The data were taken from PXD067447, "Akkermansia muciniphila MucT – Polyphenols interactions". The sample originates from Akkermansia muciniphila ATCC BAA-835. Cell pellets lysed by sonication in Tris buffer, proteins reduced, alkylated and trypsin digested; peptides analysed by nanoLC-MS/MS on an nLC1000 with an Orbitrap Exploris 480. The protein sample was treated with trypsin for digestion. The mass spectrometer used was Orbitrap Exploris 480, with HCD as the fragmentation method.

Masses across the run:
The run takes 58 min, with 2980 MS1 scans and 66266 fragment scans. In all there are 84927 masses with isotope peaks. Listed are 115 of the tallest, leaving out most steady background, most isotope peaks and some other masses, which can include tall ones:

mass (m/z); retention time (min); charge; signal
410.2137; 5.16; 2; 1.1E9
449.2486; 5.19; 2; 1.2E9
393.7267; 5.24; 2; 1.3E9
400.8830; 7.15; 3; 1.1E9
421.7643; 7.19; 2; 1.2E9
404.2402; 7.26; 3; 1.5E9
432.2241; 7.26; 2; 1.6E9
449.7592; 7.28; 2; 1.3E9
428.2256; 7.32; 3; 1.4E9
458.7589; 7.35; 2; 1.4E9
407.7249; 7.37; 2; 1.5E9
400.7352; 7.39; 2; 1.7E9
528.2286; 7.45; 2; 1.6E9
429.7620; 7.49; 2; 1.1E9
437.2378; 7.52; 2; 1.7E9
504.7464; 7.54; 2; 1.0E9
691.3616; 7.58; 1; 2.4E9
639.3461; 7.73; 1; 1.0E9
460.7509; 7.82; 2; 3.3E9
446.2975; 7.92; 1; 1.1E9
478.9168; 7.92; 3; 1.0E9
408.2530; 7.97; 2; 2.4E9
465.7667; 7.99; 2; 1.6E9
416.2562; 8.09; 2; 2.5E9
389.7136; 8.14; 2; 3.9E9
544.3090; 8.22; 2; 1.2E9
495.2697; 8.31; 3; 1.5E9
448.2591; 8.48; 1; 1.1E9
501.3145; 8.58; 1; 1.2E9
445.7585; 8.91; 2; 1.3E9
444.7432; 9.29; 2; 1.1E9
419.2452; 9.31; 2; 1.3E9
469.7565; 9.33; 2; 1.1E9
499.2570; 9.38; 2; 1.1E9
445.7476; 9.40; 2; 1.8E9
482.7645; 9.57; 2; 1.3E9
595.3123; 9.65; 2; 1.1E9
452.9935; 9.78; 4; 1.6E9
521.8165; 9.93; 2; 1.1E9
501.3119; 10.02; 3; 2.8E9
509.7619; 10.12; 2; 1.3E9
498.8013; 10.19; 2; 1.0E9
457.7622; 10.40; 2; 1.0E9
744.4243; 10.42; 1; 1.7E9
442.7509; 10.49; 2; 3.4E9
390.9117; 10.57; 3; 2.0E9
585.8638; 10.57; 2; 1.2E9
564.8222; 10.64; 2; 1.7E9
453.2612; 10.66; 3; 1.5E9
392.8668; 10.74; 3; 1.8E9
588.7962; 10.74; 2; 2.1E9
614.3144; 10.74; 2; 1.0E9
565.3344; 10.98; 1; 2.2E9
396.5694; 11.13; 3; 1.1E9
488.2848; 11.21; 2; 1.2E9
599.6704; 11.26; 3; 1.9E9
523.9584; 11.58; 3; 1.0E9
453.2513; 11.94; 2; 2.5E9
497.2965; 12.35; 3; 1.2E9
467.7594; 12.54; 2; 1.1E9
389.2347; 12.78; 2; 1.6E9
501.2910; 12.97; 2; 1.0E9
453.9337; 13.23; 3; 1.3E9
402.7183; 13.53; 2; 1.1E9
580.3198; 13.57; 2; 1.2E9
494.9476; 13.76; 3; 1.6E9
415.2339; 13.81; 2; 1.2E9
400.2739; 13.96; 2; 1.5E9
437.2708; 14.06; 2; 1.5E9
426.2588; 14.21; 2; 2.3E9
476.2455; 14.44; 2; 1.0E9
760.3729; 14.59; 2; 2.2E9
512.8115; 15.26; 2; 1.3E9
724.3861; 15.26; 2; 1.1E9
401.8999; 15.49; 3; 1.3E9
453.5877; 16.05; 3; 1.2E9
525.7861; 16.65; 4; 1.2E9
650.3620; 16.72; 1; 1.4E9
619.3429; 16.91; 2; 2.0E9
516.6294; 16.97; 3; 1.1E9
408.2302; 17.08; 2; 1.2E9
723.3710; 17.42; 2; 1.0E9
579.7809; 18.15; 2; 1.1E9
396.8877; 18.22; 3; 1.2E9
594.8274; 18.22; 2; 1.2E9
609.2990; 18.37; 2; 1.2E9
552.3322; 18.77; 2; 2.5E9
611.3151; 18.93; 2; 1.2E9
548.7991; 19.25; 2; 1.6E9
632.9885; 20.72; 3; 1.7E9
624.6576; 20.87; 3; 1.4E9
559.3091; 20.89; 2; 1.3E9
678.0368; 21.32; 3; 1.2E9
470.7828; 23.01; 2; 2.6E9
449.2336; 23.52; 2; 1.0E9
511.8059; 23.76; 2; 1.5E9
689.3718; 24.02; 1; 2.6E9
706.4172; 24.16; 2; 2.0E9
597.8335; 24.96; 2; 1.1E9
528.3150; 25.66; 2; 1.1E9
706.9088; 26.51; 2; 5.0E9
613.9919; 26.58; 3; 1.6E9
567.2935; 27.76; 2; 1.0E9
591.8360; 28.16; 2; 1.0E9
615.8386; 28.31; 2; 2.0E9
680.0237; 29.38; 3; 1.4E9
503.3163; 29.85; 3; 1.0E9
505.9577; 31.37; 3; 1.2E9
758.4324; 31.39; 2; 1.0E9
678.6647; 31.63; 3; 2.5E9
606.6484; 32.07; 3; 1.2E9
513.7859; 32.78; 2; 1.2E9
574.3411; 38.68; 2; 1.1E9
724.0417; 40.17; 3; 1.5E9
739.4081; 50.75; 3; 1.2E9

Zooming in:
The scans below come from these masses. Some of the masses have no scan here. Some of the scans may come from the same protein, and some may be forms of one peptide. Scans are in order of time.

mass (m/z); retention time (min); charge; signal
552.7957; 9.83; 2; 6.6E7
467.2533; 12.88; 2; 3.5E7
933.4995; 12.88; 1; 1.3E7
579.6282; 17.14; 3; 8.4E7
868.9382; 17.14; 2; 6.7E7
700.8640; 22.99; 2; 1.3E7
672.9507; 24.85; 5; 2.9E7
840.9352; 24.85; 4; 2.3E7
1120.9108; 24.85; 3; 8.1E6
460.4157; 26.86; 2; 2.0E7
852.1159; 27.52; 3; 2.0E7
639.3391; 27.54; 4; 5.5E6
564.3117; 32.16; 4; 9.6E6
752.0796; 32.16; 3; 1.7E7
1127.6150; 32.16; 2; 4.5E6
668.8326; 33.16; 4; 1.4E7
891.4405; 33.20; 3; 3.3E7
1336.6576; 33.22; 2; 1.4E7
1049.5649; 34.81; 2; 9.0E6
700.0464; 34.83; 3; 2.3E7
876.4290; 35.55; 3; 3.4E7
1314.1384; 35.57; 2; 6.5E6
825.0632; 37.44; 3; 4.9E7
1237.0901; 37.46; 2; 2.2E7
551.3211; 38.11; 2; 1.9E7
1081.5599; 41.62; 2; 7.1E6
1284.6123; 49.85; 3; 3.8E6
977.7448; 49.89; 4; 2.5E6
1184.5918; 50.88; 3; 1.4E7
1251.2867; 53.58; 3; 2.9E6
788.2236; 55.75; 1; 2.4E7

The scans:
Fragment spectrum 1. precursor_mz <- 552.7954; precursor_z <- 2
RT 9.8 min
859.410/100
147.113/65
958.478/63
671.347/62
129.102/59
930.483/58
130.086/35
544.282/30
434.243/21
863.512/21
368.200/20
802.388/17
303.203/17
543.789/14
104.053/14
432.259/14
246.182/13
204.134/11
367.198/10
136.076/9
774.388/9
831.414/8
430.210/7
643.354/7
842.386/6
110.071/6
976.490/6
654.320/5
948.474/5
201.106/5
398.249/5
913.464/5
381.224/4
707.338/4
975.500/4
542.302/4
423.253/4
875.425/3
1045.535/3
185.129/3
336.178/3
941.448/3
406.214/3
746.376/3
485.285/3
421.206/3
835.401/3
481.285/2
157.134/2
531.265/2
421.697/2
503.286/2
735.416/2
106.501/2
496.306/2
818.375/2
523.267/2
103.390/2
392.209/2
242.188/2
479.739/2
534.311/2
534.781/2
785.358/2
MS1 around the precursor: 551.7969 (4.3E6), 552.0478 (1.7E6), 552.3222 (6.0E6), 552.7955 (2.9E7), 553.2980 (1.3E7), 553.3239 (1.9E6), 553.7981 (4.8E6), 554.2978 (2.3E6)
Peptide candidates:
  RLQSGEMGVK (confident)
Peaks accounted for: 104.053 imm. M, 129.102 y1-H2O, 130.086 y1-NH3, 147.113 y1, 246.182 y2, 303.203 y3, 336.178 b6 2+, 381.224 b3-NH3, 398.249 b3, 421.206 b8-H2O 2+, 421.697 b8-NH3 2+, 430.210 b8 2+, 434.243 y4, 479.739 b9 2+, 485.285 b4, 542.302 b5, 543.789 parent-H2O 2+, 544.282 parent-NH3 2+, 643.354 a6, 654.320 b6-NH3, 671.347 b6, 707.338 y7, 774.388 a7, 785.358 b7-NH3, 802.388 b7, 818.375 y8-NH3, 831.414 a8, 835.401 y8, 842.386 b8-NH3, 859.410 b8, 930.483 y9-H2O, 941.448 b9-NH3, 948.474 y9, 958.478 b9

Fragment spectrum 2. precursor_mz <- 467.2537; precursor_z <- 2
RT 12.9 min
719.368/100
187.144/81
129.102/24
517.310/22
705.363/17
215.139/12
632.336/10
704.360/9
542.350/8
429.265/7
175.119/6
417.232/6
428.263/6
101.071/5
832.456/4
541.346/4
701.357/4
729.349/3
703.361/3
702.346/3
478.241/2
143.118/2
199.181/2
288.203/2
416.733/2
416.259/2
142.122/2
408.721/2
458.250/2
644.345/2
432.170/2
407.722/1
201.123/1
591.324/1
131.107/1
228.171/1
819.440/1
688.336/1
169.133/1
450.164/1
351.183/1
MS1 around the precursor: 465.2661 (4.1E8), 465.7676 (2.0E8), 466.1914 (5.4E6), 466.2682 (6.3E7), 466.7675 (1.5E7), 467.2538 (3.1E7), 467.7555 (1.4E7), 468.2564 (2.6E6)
Peptide candidates:
  TLSDTQIR (confident)
Peaks accounted for: 101.071 imm. Q, 175.119 y1, 187.144 a2, 201.123 internal LS, 215.139 b2, 288.203 y2, 351.183 y6-H2O 2+, 407.722 y7-H2O 2+, 416.259 y3, 416.733 y7 2+, 432.170 internal SDTQ, 458.250 parent-H2O 2+, 517.310 y4, 632.336 y5, 701.357 y6-H2O, 702.346 y6-NH3, 719.368 y6, 832.456 y7

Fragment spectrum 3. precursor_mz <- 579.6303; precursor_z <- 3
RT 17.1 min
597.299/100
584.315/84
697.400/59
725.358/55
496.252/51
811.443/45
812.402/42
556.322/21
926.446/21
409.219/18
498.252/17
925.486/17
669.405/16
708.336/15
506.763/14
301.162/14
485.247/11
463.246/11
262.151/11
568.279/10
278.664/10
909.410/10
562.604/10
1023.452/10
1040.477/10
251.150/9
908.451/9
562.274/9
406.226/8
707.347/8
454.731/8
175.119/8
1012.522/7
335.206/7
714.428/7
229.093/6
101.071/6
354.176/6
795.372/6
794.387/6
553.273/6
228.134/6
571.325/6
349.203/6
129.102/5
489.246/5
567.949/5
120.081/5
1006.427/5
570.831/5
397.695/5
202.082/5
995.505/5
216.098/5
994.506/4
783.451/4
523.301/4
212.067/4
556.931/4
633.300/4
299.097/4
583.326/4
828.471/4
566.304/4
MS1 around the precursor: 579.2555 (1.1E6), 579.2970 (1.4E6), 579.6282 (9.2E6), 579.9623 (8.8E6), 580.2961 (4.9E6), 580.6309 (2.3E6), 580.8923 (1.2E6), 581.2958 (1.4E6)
Peptide candidates:
  SGRPSVLNNSQTSFSR (confident)
Peaks accounted for: 101.071 imm. Q, 120.081 imm. F, 175.119 y1, 202.082 internal NS, 216.098 internal SQ, 228.134 internal LN, 229.093 internal NN, 262.151 y2, 301.162 b3, 349.203 b7 2+, 354.176 y6-H2O 2+, 397.695 y7-H2O 2+, 406.226 b8 2+, 409.219 y3, 454.731 b9-NH3 2+, 463.246 b9 2+, 485.247 b5, 496.252 y4, 498.252 b10-NH3 2+, 506.763 b10 2+, 556.322 a6, 562.274 b11-NH3 2+, 566.304 b6-H2O, 568.279 y10-H2O 2+, 584.315 b6, 597.299 y5, 669.405 a7, 697.400 b7, 707.347 y6-H2O, 708.336 y6-NH3, 725.358 y6, 783.451 a8, 794.387 y7-H2O, 795.372 y7-NH3, 811.443 b8, 908.451 b9-NH3, 909.410 y8-NH3, 925.486 b9, 994.506 b10-H2O, 995.505 b10-H2O isotope, 1012.522 b10, 1023.452 y9-NH3, 1040.477 y9

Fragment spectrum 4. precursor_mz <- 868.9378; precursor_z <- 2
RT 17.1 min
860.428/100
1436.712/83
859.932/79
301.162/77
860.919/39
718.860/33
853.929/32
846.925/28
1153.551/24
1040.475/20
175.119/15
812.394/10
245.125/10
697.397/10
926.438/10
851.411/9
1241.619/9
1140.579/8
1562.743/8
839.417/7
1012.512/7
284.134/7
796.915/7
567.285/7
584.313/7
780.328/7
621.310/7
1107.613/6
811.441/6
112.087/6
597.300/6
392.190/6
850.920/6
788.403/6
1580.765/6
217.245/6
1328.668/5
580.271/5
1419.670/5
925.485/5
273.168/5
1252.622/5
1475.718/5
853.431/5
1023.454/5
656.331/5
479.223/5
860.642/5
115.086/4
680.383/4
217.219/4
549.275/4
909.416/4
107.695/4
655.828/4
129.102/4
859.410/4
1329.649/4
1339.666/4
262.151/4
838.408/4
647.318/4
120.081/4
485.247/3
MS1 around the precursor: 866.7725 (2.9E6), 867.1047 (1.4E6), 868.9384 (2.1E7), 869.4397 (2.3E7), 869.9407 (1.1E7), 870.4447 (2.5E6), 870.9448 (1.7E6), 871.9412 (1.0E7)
Same neutral mass as scan 3, at another charge and at about the same time. The peaks in common include that scan's b7, b8, b9, b10, y1, y2, y5 and y9.
Peptide candidates:
  SGRPSVLNNSQTSFSR (confident)
Peaks accounted for: 112.087 imm. R-NH3, 120.081 imm. F, 175.119 y1, 245.125 y2-NH3, 262.151 y2, 273.168 a3, 284.134 b3-NH3, 301.162 b3, 392.190 y3-NH3, 479.223 y4-NH3, 485.247 b5, 567.285 b6-NH3, 580.271 y5-NH3, 584.313 b6, 597.300 y5, 621.310 b12 2+, 655.828 b13-H2O 2+, 656.331 b13-NH3 2+, 680.383 b7-NH3, 697.397 b7, 718.860 y13 2+, 788.403 y14-NH3 2+, 796.915 y14 2+, 811.441 b8, 812.394 y7, 859.932 parent-H2O 2+, 860.428 parent-NH3 2+, 909.416 y8-NH3, 925.485 b9, 926.438 y8, 1012.512 b10, 1023.454 y9-NH3, 1040.475 y9, 1140.579 b11, 1153.551 y10, 1241.619 b12, 1252.622 y11, 1328.668 b13, 1339.666 y12, 1419.670 y13-NH3, 1436.712 y13, 1475.718 b14, 1562.743 b15

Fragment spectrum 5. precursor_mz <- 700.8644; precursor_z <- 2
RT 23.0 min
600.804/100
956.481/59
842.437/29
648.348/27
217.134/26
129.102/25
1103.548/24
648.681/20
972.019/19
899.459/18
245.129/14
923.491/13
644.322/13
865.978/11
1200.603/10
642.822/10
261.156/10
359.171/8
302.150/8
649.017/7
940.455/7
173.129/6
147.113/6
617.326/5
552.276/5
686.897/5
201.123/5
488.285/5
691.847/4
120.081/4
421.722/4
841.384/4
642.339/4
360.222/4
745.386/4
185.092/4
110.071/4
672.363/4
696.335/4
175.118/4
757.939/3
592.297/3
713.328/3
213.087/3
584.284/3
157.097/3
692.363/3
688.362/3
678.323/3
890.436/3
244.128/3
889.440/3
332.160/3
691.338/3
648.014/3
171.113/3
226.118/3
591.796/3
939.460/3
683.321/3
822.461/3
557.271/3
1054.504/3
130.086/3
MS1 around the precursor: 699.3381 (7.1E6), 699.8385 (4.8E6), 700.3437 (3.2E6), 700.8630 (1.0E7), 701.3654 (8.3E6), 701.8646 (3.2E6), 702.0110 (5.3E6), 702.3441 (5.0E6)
Peptide candidates:
  LSPFGGPGAEQVNK (confident)
Peaks accounted for: 120.081 imm. F, 129.102 y1-H2O, 130.086 y1-NH3, 147.113 y1, 157.097 internal SP-CO, 173.129 a2, 185.092 internal SP, 201.123 b2, 217.134 internal PF-CO, 226.118 internal PGA, 244.128 y2-NH3, 245.129 internal PF, 261.156 y2, 302.150 internal PFG, 332.160 internal SPF, 359.171 internal PFGG, 360.222 y3, 421.722 y8 2+, 488.285 y4, 552.276 y11 2+, 591.796 y12-H2O 2+, 592.297 y12-NH3 2+, 600.804 y12 2+, 617.326 y5, 644.322 y13 2+, 688.362 y6, 745.386 y7, 842.437 y8, 899.459 y9, 939.460 y10-NH3, 956.481 y10, 1103.548 y11, 1200.603 y12

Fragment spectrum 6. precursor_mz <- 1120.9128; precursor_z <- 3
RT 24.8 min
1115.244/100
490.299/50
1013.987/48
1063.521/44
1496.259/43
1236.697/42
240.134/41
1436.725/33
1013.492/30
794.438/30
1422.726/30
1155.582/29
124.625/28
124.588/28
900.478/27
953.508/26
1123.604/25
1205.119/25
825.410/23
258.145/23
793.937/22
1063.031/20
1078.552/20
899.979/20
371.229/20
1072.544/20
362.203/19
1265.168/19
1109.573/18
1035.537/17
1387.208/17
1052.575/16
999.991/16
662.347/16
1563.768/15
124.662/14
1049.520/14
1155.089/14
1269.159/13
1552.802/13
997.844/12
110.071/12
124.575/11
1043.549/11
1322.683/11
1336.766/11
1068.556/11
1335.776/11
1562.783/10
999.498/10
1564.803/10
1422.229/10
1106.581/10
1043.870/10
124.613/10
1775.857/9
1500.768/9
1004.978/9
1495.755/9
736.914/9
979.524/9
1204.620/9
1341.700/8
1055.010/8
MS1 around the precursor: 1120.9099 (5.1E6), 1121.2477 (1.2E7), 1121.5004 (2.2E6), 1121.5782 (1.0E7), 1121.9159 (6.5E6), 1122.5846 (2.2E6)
Peptide candidates:
  ASVIFAEDTSRLNGTPDNHVLAVKYGDKGASK (probable)
Peaks accounted for: 110.071 imm. H, 240.134 b3-H2O, 258.145 b3, 362.203 y4, 371.229 b4, 490.299 y5, 662.347 y7, 736.914 y14 2+, 793.937 y15 2+, 794.438 y15 2+ isotope, 825.410 y8, 899.979 y17 2+, 900.478 y17 2+ isotope, 953.508 y9, 1004.978 b19-NH3 2+, 1013.492 b19 2+, 1013.987 b19 2+ isotope, 1035.537 y10-NH3, 1052.575 y10, 1063.031 b20 2+, 1106.581 y11-NH3, 1115.244 parent-NH3 3+, 1123.604 y11, 1155.089 b22 2+, 1155.582 b22 2+ isotope, 1204.620 b23 2+, 1236.697 y12, 1335.776 y13, 1422.229 y27 2+, 1422.726 y27 2+ isotope, 1495.755 y28 2+, 1562.783 b15

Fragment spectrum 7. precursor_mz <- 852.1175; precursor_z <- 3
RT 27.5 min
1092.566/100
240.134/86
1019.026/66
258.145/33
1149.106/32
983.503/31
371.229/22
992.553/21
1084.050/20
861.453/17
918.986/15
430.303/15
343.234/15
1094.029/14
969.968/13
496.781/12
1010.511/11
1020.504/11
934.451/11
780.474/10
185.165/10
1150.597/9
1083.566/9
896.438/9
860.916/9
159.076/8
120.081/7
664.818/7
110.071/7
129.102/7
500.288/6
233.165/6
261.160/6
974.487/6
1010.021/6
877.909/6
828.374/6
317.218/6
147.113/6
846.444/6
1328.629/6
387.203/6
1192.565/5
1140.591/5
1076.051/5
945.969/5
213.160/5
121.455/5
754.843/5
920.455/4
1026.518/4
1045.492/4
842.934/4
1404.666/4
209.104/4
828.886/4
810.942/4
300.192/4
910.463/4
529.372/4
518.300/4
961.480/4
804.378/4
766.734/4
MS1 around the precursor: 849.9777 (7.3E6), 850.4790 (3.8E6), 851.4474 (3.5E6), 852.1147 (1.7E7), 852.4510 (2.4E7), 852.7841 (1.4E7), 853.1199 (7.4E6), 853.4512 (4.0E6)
Relative to scan 6, the neutral mass is about 806.39 Da lighter. The peaks in common include scan 6's b3 and b4. Moved by the same mass, divided by the ion's charge: that scan's y11 to 317.218 (y3 here), y12 to 430.303 (y4 here), y17 2+ to 496.781 (y9 2+ here), y27 2+ to 1019.026 (y19 2+ here), y28 2+ to 1092.566 (y20 2+ here).
Peptide candidates:
  ASVIFAEDTSRLNGTPDNHVLAVK (confident)
Peaks accounted for: 110.071 imm. H, 120.081 imm. F, 129.102 y1-H2O, 147.113 y1, 159.076 b2, 185.165 internal VI-CO, 213.160 internal VI, 233.165 internal IF-CO, 240.134 b3-H2O, 258.145 b3, 261.160 internal IF, 300.192 y3-NH3, 317.218 y3, 343.234 a4, 371.229 b4, 430.303 y4, 496.781 y9 2+, 500.288 b5-H2O, 518.300 b5, 529.372 y5, 780.474 y7, 810.942 y15 2+, 846.444 parent-NH3 3+, 910.463 y17-NH3 2+, 918.986 y17 2+, 934.451 b9, 983.503 y18 2+, 992.553 y9, 1010.021 y19-H2O 2+, 1010.511 y19-NH3 2+, 1019.026 y19 2+, 1084.050 y20-NH3 2+, 1092.566 y20 2+, 1140.591 y21-NH3 2+, 1149.106 y21 2+

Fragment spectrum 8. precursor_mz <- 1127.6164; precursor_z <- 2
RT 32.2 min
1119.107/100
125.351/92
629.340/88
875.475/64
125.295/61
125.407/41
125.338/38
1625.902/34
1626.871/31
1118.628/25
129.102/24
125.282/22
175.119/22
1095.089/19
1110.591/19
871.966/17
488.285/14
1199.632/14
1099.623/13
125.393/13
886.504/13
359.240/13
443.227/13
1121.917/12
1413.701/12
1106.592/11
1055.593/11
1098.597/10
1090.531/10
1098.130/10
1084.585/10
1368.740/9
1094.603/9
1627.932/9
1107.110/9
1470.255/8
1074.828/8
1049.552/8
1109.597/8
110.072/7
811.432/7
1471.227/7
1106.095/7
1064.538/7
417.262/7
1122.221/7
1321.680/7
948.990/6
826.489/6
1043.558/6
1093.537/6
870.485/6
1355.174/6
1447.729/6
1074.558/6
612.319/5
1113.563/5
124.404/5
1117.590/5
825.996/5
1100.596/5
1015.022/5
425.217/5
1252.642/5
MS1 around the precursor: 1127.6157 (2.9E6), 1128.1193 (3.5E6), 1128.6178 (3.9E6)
Peptide candidates:
  RFLPDLQGKPSEAVVEELAR (probable)
Peaks accounted for: 175.119 y1, 359.240 y3, 417.262 b3, 488.285 y4, 612.319 b5-NH3, 629.340 b5, 870.485 b7, 875.475 b16-NH3 2+, 886.504 y8, 1049.552 y19 2+, 1055.593 b9, 1084.585 y10-H2O, 1118.628 parent-H2O 2+, 1119.107 parent-NH3 2+, 1199.632 y11, 1368.740 b12, 1625.902 y15

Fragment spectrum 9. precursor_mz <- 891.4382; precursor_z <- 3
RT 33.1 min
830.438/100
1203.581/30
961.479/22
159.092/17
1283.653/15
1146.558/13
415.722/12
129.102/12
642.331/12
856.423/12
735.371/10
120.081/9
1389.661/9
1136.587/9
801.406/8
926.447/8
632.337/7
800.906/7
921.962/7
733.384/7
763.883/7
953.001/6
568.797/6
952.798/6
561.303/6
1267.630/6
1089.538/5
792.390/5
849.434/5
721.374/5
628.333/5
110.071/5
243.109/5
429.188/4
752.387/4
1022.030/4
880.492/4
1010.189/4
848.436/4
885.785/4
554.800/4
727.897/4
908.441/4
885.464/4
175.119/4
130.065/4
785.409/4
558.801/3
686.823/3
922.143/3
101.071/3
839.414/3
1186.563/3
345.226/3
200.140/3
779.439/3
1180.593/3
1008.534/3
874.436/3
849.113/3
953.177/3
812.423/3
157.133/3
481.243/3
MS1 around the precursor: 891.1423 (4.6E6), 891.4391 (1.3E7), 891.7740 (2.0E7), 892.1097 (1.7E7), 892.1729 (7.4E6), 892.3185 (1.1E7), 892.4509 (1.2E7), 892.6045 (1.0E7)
Peptide candidates:
  AKTWQHSSPLFWGGQMPTASELGR (confident)
Peaks accounted for: 101.071 imm. Q, 110.071 imm. H, 120.081 imm. F, 159.092 imm. W, 175.119 y1, 200.140 b2, 243.109 internal GGQ, 345.226 y3, 415.722 y8 2+, 429.188 internal WGGQ, 481.243 y9 2+, 561.303 y5, 568.797 b10 2+, 632.337 y6, 642.331 b11 2+, 686.823 y13-NH3 2+, 733.384 y7, 735.371 b12 2+, 752.387 b6, 763.883 b13 2+, 792.390 b14 2+, 812.423 y8-H2O, 830.438 y8, 839.414 b7, 856.423 b15 2+, 908.441 b8-H2O, 926.447 b8, 961.479 y9, 1089.538 y10, 1136.587 b10, 1146.558 y11, 1186.563 y21 2+, 1203.581 y12, 1283.653 b11, 1389.661 y13

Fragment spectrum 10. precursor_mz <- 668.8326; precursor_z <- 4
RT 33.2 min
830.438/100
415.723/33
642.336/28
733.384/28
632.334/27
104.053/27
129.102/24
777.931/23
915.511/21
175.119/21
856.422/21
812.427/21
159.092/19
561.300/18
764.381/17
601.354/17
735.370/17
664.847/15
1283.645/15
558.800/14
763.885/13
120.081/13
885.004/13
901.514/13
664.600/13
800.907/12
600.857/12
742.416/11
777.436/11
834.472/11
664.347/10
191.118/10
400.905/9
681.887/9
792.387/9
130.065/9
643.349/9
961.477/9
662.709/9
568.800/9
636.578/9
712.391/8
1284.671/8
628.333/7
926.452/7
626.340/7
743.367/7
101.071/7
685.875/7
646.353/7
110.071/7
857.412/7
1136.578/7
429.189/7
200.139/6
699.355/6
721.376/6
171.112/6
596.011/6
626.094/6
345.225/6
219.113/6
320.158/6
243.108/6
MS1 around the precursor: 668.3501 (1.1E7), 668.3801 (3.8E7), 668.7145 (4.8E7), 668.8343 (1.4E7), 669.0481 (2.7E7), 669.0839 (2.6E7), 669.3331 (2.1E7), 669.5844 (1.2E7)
The same neutral mass as scan 9, at another charge and at about the same time. Recurring here: scan 9's y1, y3, y5, y6, y7, y8, y8 2+ and y9.
Peptide candidates:
  AKTWQHSSPLFWGGQMPTASELGR (confident)
Peaks accounted for: 101.071 imm. Q, 104.053 imm. M, 110.071 imm. H, 120.081 imm. F, 159.092 imm. W, 171.112 internal LG, 175.119 y1, 200.139 b2, 243.108 internal GGQ, 345.225 y3, 415.723 y8 2+, 429.189 internal WGGQ, 561.300 y5, 568.800 b10 2+, 632.334 y6, 642.336 b11 2+, 733.384 y7, 735.370 b12 2+, 763.885 b13 2+, 764.381 b13 2+ isotope, 792.387 b14 2+, 812.427 y8-H2O, 830.438 y8, 856.422 b15 2+, 926.452 b8, 961.477 y9, 1136.578 b10, 1283.645 b11

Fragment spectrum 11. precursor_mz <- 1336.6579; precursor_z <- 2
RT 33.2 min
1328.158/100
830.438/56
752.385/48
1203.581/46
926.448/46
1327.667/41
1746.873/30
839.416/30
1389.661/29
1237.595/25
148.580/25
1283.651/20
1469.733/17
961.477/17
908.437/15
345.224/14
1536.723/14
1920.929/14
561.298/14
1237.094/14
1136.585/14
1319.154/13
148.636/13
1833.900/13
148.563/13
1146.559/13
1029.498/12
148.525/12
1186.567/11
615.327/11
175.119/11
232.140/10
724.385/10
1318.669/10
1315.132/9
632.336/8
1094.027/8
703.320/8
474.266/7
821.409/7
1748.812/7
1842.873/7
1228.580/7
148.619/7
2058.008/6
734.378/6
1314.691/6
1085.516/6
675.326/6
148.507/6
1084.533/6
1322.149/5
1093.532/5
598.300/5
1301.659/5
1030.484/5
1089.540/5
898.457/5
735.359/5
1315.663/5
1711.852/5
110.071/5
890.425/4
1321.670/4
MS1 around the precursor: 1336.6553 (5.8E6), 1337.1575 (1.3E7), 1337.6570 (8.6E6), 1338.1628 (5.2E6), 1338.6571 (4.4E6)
The same neutral mass as scan 10, at another charge and at about the same time. The peaks in common include that scan's b10, b11, y1, y3, y5, y6, y8 and y9.
Peptide candidates:
  AKTWQHSSPLFWGGQMPTASELGR (confident)
Peaks accounted for: 110.071 imm. H, 175.119 y1, 232.140 y2, 345.224 y3, 474.266 y4, 561.298 y5, 598.300 b5-NH3, 615.327 b5, 632.336 y6, 724.385 a6, 734.378 b6-H2O, 752.385 b6, 821.409 b7-H2O, 830.438 y8, 839.416 b7, 898.457 a8, 908.437 b8-H2O, 926.448 b8, 961.477 y9, 1029.498 y19 2+, 1084.533 y20-H2O 2+, 1089.540 y10, 1093.532 y20 2+, 1094.027 y20 2+ isotope, 1136.585 b10, 1146.559 y11, 1186.567 y21 2+, 1203.581 y12, 1228.580 y22-NH3 2+, 1237.094 y22 2+, 1237.595 y22 2+ isotope, 1283.651 b11, 1327.667 parent-H2O 2+, 1328.158 parent-NH3 2+, 1389.661 y13, 1469.733 b12, 1536.723 y14, 1711.852 b15, 1746.873 y16, 1833.900 y17, 1842.873 b16, 1920.929 y18, 2058.008 y19

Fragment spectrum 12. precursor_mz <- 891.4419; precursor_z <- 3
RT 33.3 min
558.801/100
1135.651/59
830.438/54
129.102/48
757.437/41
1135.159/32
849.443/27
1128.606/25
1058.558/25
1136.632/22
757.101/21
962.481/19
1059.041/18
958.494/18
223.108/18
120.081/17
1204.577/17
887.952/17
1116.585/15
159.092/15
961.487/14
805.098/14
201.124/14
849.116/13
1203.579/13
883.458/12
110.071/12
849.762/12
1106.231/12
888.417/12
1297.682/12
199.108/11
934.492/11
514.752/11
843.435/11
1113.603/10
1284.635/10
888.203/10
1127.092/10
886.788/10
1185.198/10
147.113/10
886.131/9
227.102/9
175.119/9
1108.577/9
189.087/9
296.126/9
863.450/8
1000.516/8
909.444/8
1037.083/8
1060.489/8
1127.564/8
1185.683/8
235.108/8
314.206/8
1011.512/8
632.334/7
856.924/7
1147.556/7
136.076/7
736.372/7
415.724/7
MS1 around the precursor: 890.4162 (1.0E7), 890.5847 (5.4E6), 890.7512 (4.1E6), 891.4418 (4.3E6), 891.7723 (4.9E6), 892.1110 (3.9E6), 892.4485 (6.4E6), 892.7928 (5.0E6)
The same neutral mass as scan 10, at another charge and at about the same time. Recurring here: that scan's y1, y6, y8, y8 2+ and y9.
Peptide candidates:
  AKTWQHSSPLFWGGQMPTASELGR (possible)
Peaks accounted for: 110.071 imm. H, 120.081 imm. F, 159.092 imm. W, 175.119 y1, 415.724 y8 2+, 632.334 y6, 830.438 y8, 961.487 y9, 1203.579 y12, 1204.577 y12 isotope

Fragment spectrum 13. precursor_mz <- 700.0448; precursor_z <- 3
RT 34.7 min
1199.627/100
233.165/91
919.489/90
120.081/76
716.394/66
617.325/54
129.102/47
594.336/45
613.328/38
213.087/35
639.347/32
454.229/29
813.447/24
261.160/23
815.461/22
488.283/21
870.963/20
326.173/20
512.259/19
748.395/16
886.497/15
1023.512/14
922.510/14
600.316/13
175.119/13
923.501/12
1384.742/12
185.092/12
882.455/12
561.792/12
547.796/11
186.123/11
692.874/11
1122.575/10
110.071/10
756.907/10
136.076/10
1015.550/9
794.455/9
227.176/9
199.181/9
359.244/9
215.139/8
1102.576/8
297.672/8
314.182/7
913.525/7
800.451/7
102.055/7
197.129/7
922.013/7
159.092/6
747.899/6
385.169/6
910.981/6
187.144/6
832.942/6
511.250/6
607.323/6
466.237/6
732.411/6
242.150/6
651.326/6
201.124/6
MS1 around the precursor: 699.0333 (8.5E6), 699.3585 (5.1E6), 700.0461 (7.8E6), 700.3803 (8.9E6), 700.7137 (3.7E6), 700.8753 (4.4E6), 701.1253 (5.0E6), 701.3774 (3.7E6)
Against scan 8, the neutral mass is about 156.11 Da lighter. Recurring here: that scan's y1, y3, y4, y8 and y11. Moved by the same mass: that scan's b3 to 261.160 (b2 here).
Peptide candidates:
  FLPDLQGKPSEAVVEELAR (confident)
Peaks accounted for: 102.055 imm. E, 120.081 imm. F, 175.119 y1, 185.092 internal PS, 186.123 internal GK, 213.087 internal PD, 233.165 a2, 242.150 internal LQ, 261.160 b2, 314.182 internal QGK, 326.173 internal LPD, 359.244 y3, 385.169 internal PSEA, 454.229 internal PDLQ, 488.283 y4, 511.250 internal PDLQG, 600.316 y11 2+, 613.328 y17 3+, 617.325 y5, 639.347 internal PDLQGK, 692.874 y13 2+, 716.394 y6, 747.899 y14-H2O 2+, 748.395 y14-NH3 2+, 756.907 y14 2+, 813.447 y15 2+, 815.461 y7, 870.963 y16 2+, 886.497 y8, 910.981 y17-NH3 2+, 919.489 y17 2+, 1015.550 y9, 1102.576 y10, 1199.627 y11, 1384.742 y13

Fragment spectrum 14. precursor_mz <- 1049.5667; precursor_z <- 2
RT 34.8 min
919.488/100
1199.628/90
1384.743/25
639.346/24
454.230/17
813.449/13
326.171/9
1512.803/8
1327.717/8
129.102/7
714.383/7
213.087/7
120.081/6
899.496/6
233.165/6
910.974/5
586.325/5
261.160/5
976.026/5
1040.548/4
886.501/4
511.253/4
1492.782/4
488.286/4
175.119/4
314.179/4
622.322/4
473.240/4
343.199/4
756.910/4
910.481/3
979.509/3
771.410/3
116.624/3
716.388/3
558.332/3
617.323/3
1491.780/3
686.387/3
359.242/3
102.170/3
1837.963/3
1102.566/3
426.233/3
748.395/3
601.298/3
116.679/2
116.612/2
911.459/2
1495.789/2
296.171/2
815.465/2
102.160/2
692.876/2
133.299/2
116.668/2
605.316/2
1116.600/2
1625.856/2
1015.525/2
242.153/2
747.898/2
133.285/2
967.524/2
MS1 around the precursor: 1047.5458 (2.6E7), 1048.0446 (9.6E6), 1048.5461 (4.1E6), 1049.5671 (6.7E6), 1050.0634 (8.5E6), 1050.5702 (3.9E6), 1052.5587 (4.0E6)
Same neutral mass as scan 13, at another charge and at about the same time. Recurring here: scan 13's y8, y10, y11, y13, y13 2+, y14 2+, y15 2+ and y17 2+.
Peptide candidates:
  FLPDLQGKPSEAVVEELAR (confident)
Peaks accounted for: 120.081 imm. F, 175.119 y1, 213.087 internal PD, 233.165 a2, 261.160 b2, 326.171 internal LPD, 359.242 y3, 454.230 internal PDLQ, 473.240 b4, 488.286 y4, 511.253 internal PDLQG, 558.332 a5, 586.325 b5, 617.323 y5, 639.346 internal PDLQGK, 686.387 a6, 692.876 y13 2+, 714.383 b6, 716.388 y6, 747.898 y14-H2O 2+, 748.395 y14-NH3 2+, 756.910 y14 2+, 771.410 b7, 813.449 y15 2+, 815.465 y7, 886.501 y8, 899.496 b8, 910.481 y17-H2O 2+, 910.974 y17-NH3 2+, 919.488 y17 2+, 967.524 y18-NH3 2+, 976.026 y18 2+, 1040.548 parent-H2O 2+, 1102.566 y10, 1199.628 y11, 1327.717 y12, 1384.743 y13, 1495.789 y14-NH3, 1512.803 y14, 1837.963 y17

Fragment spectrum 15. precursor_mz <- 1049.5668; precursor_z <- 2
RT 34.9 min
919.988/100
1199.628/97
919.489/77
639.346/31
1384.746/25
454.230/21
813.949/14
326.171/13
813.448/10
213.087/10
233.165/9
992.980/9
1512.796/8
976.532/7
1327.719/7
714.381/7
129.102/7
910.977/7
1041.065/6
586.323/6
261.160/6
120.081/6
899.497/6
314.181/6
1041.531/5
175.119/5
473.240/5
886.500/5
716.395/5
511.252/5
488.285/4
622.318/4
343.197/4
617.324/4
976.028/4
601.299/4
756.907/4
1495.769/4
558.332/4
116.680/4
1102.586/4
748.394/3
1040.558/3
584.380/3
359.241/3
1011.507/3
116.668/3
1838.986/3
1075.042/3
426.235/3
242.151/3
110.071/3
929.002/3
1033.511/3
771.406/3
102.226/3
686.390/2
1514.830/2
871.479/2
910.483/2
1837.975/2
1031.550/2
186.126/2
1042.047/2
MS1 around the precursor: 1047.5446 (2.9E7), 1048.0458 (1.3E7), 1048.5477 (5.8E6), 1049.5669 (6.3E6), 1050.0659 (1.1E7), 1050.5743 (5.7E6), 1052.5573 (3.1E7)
Same precursor as scan 14 and at about the same time. Shared peaks include scan 14's y12, y13, y14, y14 2+, y15 2+, y17, y17 2+ and y18 2+.
Peptide candidates:
  FLPDLQGKPSEAVVEELAR (confident)
Peaks accounted for: 120.081 imm. F, 175.119 y1, 213.087 internal PD, 233.165 a2, 242.151 internal LQ, 261.160 b2, 314.181 internal QGK, 326.171 internal LPD, 359.241 y3, 454.230 internal PDLQ, 473.240 b4, 488.285 y4, 511.252 internal PDLQG, 558.332 a5, 586.323 b5, 617.324 y5, 639.346 internal PDLQGK, 686.390 a6, 714.381 b6, 716.395 y6, 748.394 y14-NH3 2+, 756.907 y14 2+, 771.406 b7, 813.448 y15 2+, 813.949 y15 2+ isotope, 886.500 y8, 899.497 b8, 910.483 y17-H2O 2+, 910.977 y17-NH3 2+, 919.489 y17 2+, 919.988 y17 2+ isotope, 976.028 y18 2+, 976.532 y18 2+ isotope, 1040.558 parent-H2O 2+, 1041.065 parent-H2O 2+ isotope, 1102.586 y10, 1199.628 y11, 1327.719 y12, 1384.746 y13, 1495.769 y14-NH3, 1512.796 y14, 1837.975 y17, 1838.986 y17 isotope

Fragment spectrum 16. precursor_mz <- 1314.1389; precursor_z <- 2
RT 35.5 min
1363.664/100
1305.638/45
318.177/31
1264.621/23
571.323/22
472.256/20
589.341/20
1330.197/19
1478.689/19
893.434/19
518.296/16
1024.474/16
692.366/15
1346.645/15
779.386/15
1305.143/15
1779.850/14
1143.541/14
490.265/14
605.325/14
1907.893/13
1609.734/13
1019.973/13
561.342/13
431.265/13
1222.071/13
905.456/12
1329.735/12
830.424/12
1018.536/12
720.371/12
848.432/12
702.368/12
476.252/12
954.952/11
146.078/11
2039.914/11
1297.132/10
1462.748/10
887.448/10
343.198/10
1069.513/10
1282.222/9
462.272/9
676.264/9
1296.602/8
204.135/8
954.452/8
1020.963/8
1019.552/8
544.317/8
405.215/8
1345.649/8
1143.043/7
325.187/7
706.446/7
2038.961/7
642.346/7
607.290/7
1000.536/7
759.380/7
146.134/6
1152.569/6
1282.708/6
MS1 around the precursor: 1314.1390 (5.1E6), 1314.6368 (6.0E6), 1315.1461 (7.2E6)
Peptide candidates:
  ALGTFVMGAGLMDPNKMNSSSSLNGK (confident)
Peaks accounted for: 204.135 y2, 318.177 y3, 325.187 b4-H2O, 343.198 b4, 405.215 internal GTFV, 431.265 y4, 462.272 a5, 472.256 b5-H2O, 490.265 b5, 518.296 y5, 561.342 a6, 571.323 b6-H2O, 589.341 b6, 605.325 y6, 692.366 y7, 702.368 b7-H2O, 720.371 b7, 759.380 b8-H2O, 779.386 y8, 830.424 b9-H2O, 848.432 b9, 887.448 b10-H2O, 893.434 y9, 905.456 b10, 954.452 y19 2+, 954.952 y19 2+ isotope, 1000.536 b11-H2O, 1018.536 b11, 1019.973 y20 2+, 1024.474 y10, 1069.513 y21 2+, 1143.043 y22 2+, 1143.541 y22 2+ isotope, 1152.569 y11, 1222.071 y24 2+, 1264.621 b13, 1305.143 parent-H2O 2+, 1305.638 parent-NH3 2+, 1345.649 y13-H2O, 1346.645 y13-NH3, 1363.664 y13, 1478.689 y14, 1609.734 y15, 1779.850 y17, 1907.893 y19, 2038.961 y20

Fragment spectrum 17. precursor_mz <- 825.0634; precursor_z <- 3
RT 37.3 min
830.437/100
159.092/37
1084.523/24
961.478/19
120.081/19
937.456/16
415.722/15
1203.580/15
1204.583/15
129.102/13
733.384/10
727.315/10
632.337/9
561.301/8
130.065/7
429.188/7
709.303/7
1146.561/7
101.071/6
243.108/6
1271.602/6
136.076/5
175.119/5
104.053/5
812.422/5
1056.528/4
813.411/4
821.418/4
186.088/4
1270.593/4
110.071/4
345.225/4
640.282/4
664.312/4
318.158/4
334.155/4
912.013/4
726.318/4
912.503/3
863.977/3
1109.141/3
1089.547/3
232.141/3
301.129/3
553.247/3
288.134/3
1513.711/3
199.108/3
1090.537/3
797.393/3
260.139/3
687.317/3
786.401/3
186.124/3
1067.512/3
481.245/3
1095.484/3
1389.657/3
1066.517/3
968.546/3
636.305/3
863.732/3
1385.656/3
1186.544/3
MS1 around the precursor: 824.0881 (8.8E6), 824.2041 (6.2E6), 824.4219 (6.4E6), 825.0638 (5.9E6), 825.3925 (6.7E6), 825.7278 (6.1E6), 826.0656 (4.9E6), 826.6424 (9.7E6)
Relative to scan 9, this peptide measures about 199.12 Da lighter. The peaks in common include scan 9's y8, y8 2+, y9, y9 2+, y10, y11, y12 and y13. Moved by the same mass, divided by the ion's charge: that scan's b7 to 640.282 (b5 here), b8 to 727.315 (b6 here), b10 to 937.456 (b8 here), b11 to 1084.523 (b9 here), b13 2+ to 664.312 (b11 2+ here).
Peptide candidates:
  TWQHSSPLFWGGQMPTASELGR (confident)
Peaks accounted for: 101.071 imm. Q, 104.053 imm. M, 110.071 imm. H, 120.081 imm. F, 159.092 imm. W, 175.119 y1, 186.088 internal GQ, 199.108 internal PT, 232.141 y2, 243.108 internal GGQ, 260.139 a2, 288.134 b2, 301.129 internal WGG, 334.155 internal FW, 345.225 y3, 415.722 y8 2+, 429.188 internal WGGQ, 481.245 y9 2+, 553.247 b4, 561.301 y5, 632.337 y6, 640.282 b5, 664.312 b11 2+, 709.303 b6-H2O, 727.315 b6, 733.384 y7, 812.422 y8-H2O, 813.411 y8-NH3, 830.437 y8, 937.456 b8, 961.478 y9, 1056.528 a9, 1066.517 b9-H2O, 1067.512 b9-H2O isotope, 1084.523 b9, 1089.547 y10, 1146.561 y11, 1203.580 y12, 1204.583 y12 isotope, 1270.593 b10, 1271.602 b10 isotope, 1389.657 y13

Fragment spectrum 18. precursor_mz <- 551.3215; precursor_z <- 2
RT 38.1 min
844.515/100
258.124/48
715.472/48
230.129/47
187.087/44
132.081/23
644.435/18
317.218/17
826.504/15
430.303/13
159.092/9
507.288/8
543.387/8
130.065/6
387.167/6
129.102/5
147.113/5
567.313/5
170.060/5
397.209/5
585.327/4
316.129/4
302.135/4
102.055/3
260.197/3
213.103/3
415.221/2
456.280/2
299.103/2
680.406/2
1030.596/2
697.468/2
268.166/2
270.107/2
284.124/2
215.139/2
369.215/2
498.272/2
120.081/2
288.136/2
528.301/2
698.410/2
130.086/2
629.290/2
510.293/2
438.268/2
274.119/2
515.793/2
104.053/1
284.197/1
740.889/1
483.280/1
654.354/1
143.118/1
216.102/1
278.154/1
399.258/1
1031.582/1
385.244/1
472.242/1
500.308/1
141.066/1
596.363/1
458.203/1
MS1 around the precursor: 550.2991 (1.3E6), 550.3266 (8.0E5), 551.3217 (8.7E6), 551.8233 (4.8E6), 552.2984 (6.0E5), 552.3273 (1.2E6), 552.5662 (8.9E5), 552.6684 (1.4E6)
Peptide candidates:
  AWEATLLGLK (confident)
Peaks accounted for: 102.055 imm. E, 129.102 y1-H2O, 130.086 y1-NH3, 147.113 y1, 159.092 imm. W, 215.139 internal TL, 230.129 a2, 258.124 b2, 260.197 y2, 284.124 internal EAT-H2O, 284.197 internal LLG, 288.136 internal WE-CO, 302.135 internal EAT, 316.129 internal WE, 317.218 y3, 385.244 internal TLLG, 387.167 b3, 399.258 internal ATLL, 415.221 internal EATL, 430.303 y4, 458.203 b4, 507.288 y9-NH3 2+, 543.387 y5, 644.435 y6, 697.468 y7-H2O, 715.472 y7, 826.504 y8-H2O, 844.515 y8, 1030.596 y9

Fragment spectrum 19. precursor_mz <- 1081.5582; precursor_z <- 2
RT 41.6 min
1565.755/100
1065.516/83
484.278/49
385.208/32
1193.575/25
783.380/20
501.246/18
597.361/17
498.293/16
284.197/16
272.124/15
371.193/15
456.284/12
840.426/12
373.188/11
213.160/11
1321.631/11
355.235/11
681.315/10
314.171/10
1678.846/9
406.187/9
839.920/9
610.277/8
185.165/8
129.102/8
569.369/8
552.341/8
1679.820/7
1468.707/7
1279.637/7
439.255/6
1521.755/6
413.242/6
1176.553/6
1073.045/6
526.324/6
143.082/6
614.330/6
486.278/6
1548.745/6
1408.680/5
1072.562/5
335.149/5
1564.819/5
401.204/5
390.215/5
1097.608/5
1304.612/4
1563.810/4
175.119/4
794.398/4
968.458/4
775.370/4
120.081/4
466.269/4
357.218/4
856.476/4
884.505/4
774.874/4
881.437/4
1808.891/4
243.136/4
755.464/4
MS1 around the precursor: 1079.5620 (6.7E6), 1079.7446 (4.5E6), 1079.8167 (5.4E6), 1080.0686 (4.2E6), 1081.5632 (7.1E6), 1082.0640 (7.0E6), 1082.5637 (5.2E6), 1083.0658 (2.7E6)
Peptide candidates:
  IVAAELPFQQPSSLAGFAGCR (confident)
Peaks accounted for: 120.081 imm. F, 143.082 internal AA, 175.119 y1, 185.165 a2, 213.160 b2, 243.136 internal EL, 272.124 internal AAE, 284.197 b3, 314.171 internal AEL, 335.149 y3, 355.235 b4, 371.193 internal VAAE, 373.188 internal PFQ, 385.208 internal AAEL, 406.187 y4, 456.284 a5, 466.269 b5-H2O, 484.278 b5, 501.246 internal PFQQ, 569.369 a6, 597.361 b6, 610.277 y6, 681.315 y7, 774.874 y15-NH3 2+, 775.370 y15-NH3 2+ isotope, 783.380 y15 2+, 794.398 y8, 839.920 y16 2+, 840.426 y16 2+ isotope, 881.437 y9, 968.458 y10, 1065.516 y11, 1072.562 parent-H2O 2+, 1073.045 parent-NH3 2+, 1097.608 b10, 1176.553 y12-NH3, 1193.575 y12, 1304.612 y13-NH3, 1321.631 y13, 1468.707 y14, 1565.755 y15, 1678.846 y16

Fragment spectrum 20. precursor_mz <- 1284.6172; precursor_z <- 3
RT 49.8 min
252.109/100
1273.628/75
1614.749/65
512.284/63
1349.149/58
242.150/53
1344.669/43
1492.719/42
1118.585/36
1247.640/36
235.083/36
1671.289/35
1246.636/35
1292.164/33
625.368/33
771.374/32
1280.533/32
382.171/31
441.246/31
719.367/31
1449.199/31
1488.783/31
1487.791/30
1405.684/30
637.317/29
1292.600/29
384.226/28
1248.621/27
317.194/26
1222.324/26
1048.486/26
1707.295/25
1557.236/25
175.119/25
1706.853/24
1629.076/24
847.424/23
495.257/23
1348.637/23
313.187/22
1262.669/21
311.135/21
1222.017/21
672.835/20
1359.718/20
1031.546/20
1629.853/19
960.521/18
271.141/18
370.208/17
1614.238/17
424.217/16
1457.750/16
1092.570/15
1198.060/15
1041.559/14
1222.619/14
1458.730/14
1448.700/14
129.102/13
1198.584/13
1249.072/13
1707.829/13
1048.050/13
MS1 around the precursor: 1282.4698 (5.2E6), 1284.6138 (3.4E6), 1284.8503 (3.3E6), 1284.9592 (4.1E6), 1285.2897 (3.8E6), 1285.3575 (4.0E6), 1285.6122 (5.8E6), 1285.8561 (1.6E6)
Peptide candidates:
  GALQAAIDESSINSTFDELSDMVIAPKGGYPNQDAAR (probable)
Peaks accounted for: 175.119 y1, 242.150 b3, 271.141 internal QAA, 313.187 internal ALQ, 317.194 y3, 370.208 b4, 384.226 internal ALQA, 424.217 b5-NH3, 441.246 b5, 495.257 b6-NH3, 512.284 b6, 625.368 b7, 637.317 y12 2+, 672.835 y13 2+, 771.374 y7, 1048.486 y10, 1273.628 y12, 1344.669 y13, 1348.637 y25 2+, 1349.149 y25 2+ isotope, 1448.700 y27 2+, 1449.199 y27 2+ isotope, 1457.750 y14, 1614.238 y30 2+

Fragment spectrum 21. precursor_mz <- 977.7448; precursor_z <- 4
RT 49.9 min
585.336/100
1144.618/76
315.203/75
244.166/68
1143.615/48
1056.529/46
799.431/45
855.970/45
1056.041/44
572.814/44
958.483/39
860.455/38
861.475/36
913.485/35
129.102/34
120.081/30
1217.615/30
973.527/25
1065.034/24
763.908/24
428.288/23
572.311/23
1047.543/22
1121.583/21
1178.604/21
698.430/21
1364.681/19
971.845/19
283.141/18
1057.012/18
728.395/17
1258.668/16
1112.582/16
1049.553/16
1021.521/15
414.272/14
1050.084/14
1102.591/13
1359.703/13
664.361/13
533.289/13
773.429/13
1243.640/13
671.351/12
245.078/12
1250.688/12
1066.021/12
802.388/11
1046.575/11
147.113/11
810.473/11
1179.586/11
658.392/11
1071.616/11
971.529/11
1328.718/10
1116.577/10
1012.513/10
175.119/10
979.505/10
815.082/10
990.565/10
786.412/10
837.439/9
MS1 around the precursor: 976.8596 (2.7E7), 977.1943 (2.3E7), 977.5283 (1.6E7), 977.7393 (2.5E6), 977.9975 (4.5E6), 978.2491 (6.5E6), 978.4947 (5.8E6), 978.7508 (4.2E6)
Relative to scan 1, the neutral mass is about 2803.37 Da heavier. Recurring here: scan 1's b6, b7, b9 and y1.
Peptide candidates:
  RLQSGEMGVKGALQAAIDESSINSTFDELSDMVIAPK (confident)
Peaks accounted for: 120.081 imm. F, 129.102 y1-H2O, 147.113 y1, 244.166 y2, 245.078 internal DE, 315.203 y3, 428.288 y4, 533.289 b16 3+, 572.311 b11 2+, 658.392 y6, 664.361 b13 2+, 671.351 b6, 728.395 b14 2+, 763.908 b15 2+, 773.429 y7, 799.431 b16 2+, 802.388 b7, 815.082 b24 3+, 855.970 b17 2+, 860.455 y8, 913.485 b18 2+, 958.483 b9, 973.527 y9, 1012.513 b20-H2O 2+, 1021.521 b20 2+, 1056.041 b21-H2O 2+, 1056.529 b21-NH3 2+, 1065.034 b21 2+, 1102.591 y10, 1112.582 b22-H2O 2+, 1121.583 b22 2+, 1143.615 b11, 1178.604 b23 2+, 1217.615 y11, 1364.681 y12

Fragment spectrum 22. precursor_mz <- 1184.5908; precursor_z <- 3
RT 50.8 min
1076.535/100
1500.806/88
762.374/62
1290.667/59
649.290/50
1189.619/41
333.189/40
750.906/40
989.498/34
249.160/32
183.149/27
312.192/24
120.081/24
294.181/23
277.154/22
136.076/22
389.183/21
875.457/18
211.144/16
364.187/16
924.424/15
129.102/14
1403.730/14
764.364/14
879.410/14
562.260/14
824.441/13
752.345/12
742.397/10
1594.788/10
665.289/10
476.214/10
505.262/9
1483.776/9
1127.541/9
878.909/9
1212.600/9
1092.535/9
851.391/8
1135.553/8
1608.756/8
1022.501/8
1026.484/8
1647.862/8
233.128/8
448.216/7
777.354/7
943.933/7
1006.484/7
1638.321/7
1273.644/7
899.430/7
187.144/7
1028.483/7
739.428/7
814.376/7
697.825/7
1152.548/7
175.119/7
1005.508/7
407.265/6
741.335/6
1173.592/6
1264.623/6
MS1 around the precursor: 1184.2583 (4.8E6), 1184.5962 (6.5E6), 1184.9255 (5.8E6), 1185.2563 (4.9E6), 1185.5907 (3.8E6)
Peptide candidates:
  LYSPYQFEVKNANSDFFPITISNILSNDGTR isolated at M+1 (unlikely)
  LYSPYQFEVKNAN(deam)SDFFPITISNILSNDGTR (unlikely)
  LYSPYQFEVKN(deam)ANSDFFPITISNILSNDGTR (unlikely)
Peaks accounted for (top candidate): 120.081 imm. F, 136.076 imm. Y, 175.119 y1, 183.149 internal PI-CO, 211.144 internal PI, 249.160 a2, 277.154 b2, 294.181 internal PIT-H2O, 312.192 internal PIT, 333.189 y3, 364.187 b3, 389.183 internal PYQ, 448.216 y4, 476.214 internal SPYQ, 562.260 y5, 649.290 y6, 665.289 internal PYQFE, 742.397 y14-NH3 2+, 750.906 y14 2+, 762.374 y7, 764.364 internal PYQFEV, 824.441 y15 2+, 875.457 y8, 878.909 b15 2+, 879.410 b15 2+ isotope, 899.430 b7, 943.933 b16-NH3 2+, 989.498 y9, 1028.483 b8, 1076.535 y10, 1127.541 b9, 1189.619 y11, 1212.600 y22 2+, 1273.644 y12-NH3, 1290.667 y12, 1483.776 y14-NH3, 1500.806 y14, 1647.862 y15

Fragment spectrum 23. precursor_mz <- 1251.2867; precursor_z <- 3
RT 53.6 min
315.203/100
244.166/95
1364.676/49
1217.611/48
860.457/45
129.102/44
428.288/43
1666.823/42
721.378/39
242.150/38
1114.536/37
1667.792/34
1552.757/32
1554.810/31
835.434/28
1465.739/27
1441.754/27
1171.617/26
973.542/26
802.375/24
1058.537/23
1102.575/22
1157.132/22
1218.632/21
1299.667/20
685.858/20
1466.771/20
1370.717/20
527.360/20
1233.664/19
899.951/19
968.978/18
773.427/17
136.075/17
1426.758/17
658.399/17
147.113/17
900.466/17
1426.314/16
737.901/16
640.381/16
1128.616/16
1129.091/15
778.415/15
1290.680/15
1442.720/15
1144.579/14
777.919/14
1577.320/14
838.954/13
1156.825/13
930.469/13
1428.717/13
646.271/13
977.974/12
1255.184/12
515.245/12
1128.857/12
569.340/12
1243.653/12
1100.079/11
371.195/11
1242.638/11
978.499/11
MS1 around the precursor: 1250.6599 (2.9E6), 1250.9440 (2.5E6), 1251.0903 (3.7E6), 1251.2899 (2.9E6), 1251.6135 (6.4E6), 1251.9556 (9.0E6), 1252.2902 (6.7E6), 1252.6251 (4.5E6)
Against scan 21, the neutral mass is about 156.11 Da lighter. Shared peaks include scan 21's y4, y6, y7, y8, y9, y10, y11 and y12. Shifted by that mass, divided by the ion's charge: that scan's b6 to 515.245 (b5 here), b9 to 802.375 (b8 here), b15 2+ to 685.858 (b14 2+ here), b16 2+ to 721.378 (b15 2+ here), b17 2+ to 777.919 (b16 2+ here).
Peptide candidates:
  LQSGEMGVKGALQAAIDESSINSTFDELSDMVIAPK (confident)
Peaks accounted for: 129.102 y1-H2O, 147.113 y1, 242.150 b2, 244.166 y2, 315.203 y3, 371.195 internal AAID, 428.288 y4, 515.245 b5, 527.360 y5, 658.399 y6, 685.858 b14 2+, 721.378 b15 2+, 773.427 y7, 777.919 b16 2+, 778.415 b16 2+ isotope, 802.375 b8, 835.434 b17 2+, 860.457 y8, 899.951 b18 2+, 930.469 b9, 968.978 y18-NH3 2+, 973.542 y9, 977.974 b20-H2O 2+, 1058.537 b11, 1102.575 y10, 1171.617 b12, 1217.611 y11, 1299.667 b13, 1364.676 y12, 1370.717 b14, 1441.754 b15, 1465.739 y13, 1552.757 y14, 1554.810 b16, 1666.823 y15

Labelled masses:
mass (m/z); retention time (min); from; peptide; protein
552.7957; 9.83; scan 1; RLQSGEMGVK; Verru_Chthon cassette protein A (B2ULX2)
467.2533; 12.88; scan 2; TLSDTQIR; Verru_Chthon cassette protein A (B2ULX2)
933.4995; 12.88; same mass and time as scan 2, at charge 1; TLSDTQIR; Verru_Chthon cassette protein A (B2ULX2)
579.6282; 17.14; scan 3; SGRPSVLNNSQTSFSR; Verru_Chthon cassette protein A (B2ULX2)
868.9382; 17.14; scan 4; SGRPSVLNNSQTSFSR; Verru_Chthon cassette protein A (B2ULX2)
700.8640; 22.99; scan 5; LSPFGGPGAEQVNK; Verru_Chthon cassette protein A (B2ULX2)
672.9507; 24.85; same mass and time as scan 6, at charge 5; ASVIFAEDTSRLNGTPDNHVLAVKYGDKGASK; Verru_Chthon cassette protein A (B2ULX2)
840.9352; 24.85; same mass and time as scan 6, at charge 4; ASVIFAEDTSRLNGTPDNHVLAVKYGDKGASK; Verru_Chthon cassette protein A (B2ULX2)
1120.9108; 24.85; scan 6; ASVIFAEDTSRLNGTPDNHVLAVKYGDKGASK; Verru_Chthon cassette protein A (B2ULX2)
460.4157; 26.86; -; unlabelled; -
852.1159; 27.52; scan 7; ASVIFAEDTSRLNGTPDNHVLAVK; Verru_Chthon cassette protein A (B2ULX2)
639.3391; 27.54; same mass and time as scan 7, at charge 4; ASVIFAEDTSRLNGTPDNHVLAVK; Verru_Chthon cassette protein A (B2ULX2)
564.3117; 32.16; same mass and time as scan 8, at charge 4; RFLPDLQGKPSEAVVEELAR; Verru_Chthon cassette protein A (B2ULX2)
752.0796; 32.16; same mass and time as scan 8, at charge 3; RFLPDLQGKPSEAVVEELAR; Verru_Chthon cassette protein A (B2ULX2)
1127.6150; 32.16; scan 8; RFLPDLQGKPSEAVVEELAR; Verru_Chthon cassette protein A (B2ULX2)
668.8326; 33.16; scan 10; AKTWQHSSPLFWGGQMPTASELGR; Verru_Chthon cassette protein A (B2ULX2)
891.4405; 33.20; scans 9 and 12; AKTWQHSSPLFWGGQMPTASELGR; Verru_Chthon cassette protein A (B2ULX2)
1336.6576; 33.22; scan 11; AKTWQHSSPLFWGGQMPTASELGR; Verru_Chthon cassette protein A (B2ULX2)
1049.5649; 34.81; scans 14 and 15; FLPDLQGKPSEAVVEELAR; Verru_Chthon cassette protein A (B2ULX2)
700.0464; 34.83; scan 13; FLPDLQGKPSEAVVEELAR; Verru_Chthon cassette protein A (B2ULX2)
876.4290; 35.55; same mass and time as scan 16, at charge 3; ALGTFVMGAGLMDPNKMNSSSSLNGK; Verru_Chthon cassette protein A (B2ULX2)
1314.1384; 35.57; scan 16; ALGTFVMGAGLMDPNKMNSSSSLNGK; Verru_Chthon cassette protein A (B2ULX2)
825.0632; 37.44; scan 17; TWQHSSPLFWGGQMPTASELGR; Verru_Chthon cassette protein A (B2ULX2)
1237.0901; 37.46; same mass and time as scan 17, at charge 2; TWQHSSPLFWGGQMPTASELGR; Verru_Chthon cassette protein A (B2ULX2)
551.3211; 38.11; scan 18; AWEATLLGLK; Verru_Chthon cassette protein A (B2ULX2)
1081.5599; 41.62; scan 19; IVAAELPFQQPSSLAGFAGCR; Verru_Chthon cassette protein A (B2ULX2)
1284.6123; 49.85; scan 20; GALQAAIDESSINSTFDELSDMVIAPKGGYPNQDAAR; Verru_Chthon cassette protein A (B2ULX2)
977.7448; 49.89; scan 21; RLQSGEMGVKGALQAAIDESSINSTFDELSDMVIAPK; Verru_Chthon cassette protein A (B2ULX2)
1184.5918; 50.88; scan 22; LYSPYQFEVKNANSDFFPITISNILSNDGTR isolated at M+1 (modification uncertain); Verru_Chthon cassette protein A (B2ULX2)
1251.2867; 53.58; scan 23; LQSGEMGVKGALQAAIDESSINSTFDELSDMVIAPK; Verru_Chthon cassette protein A (B2ULX2)
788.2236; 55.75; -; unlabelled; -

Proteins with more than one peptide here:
- Scans 1, 2, 3, 4, 5, 6, 7, 8, 9, 10, 11, 13, 14, 15, 16, 17, 18, 19, 20, 21, 22 and 23: 17 peptides of Verru_Chthon cassette protein A (Amuc_0172, B2ULX2). These scans cover residues 640-697, 787-876, 993-1012, 1039-1048, 1057-1072, 1108-1115 and 1141-1187 of its 1299 residues. Scan 12 may belong here too.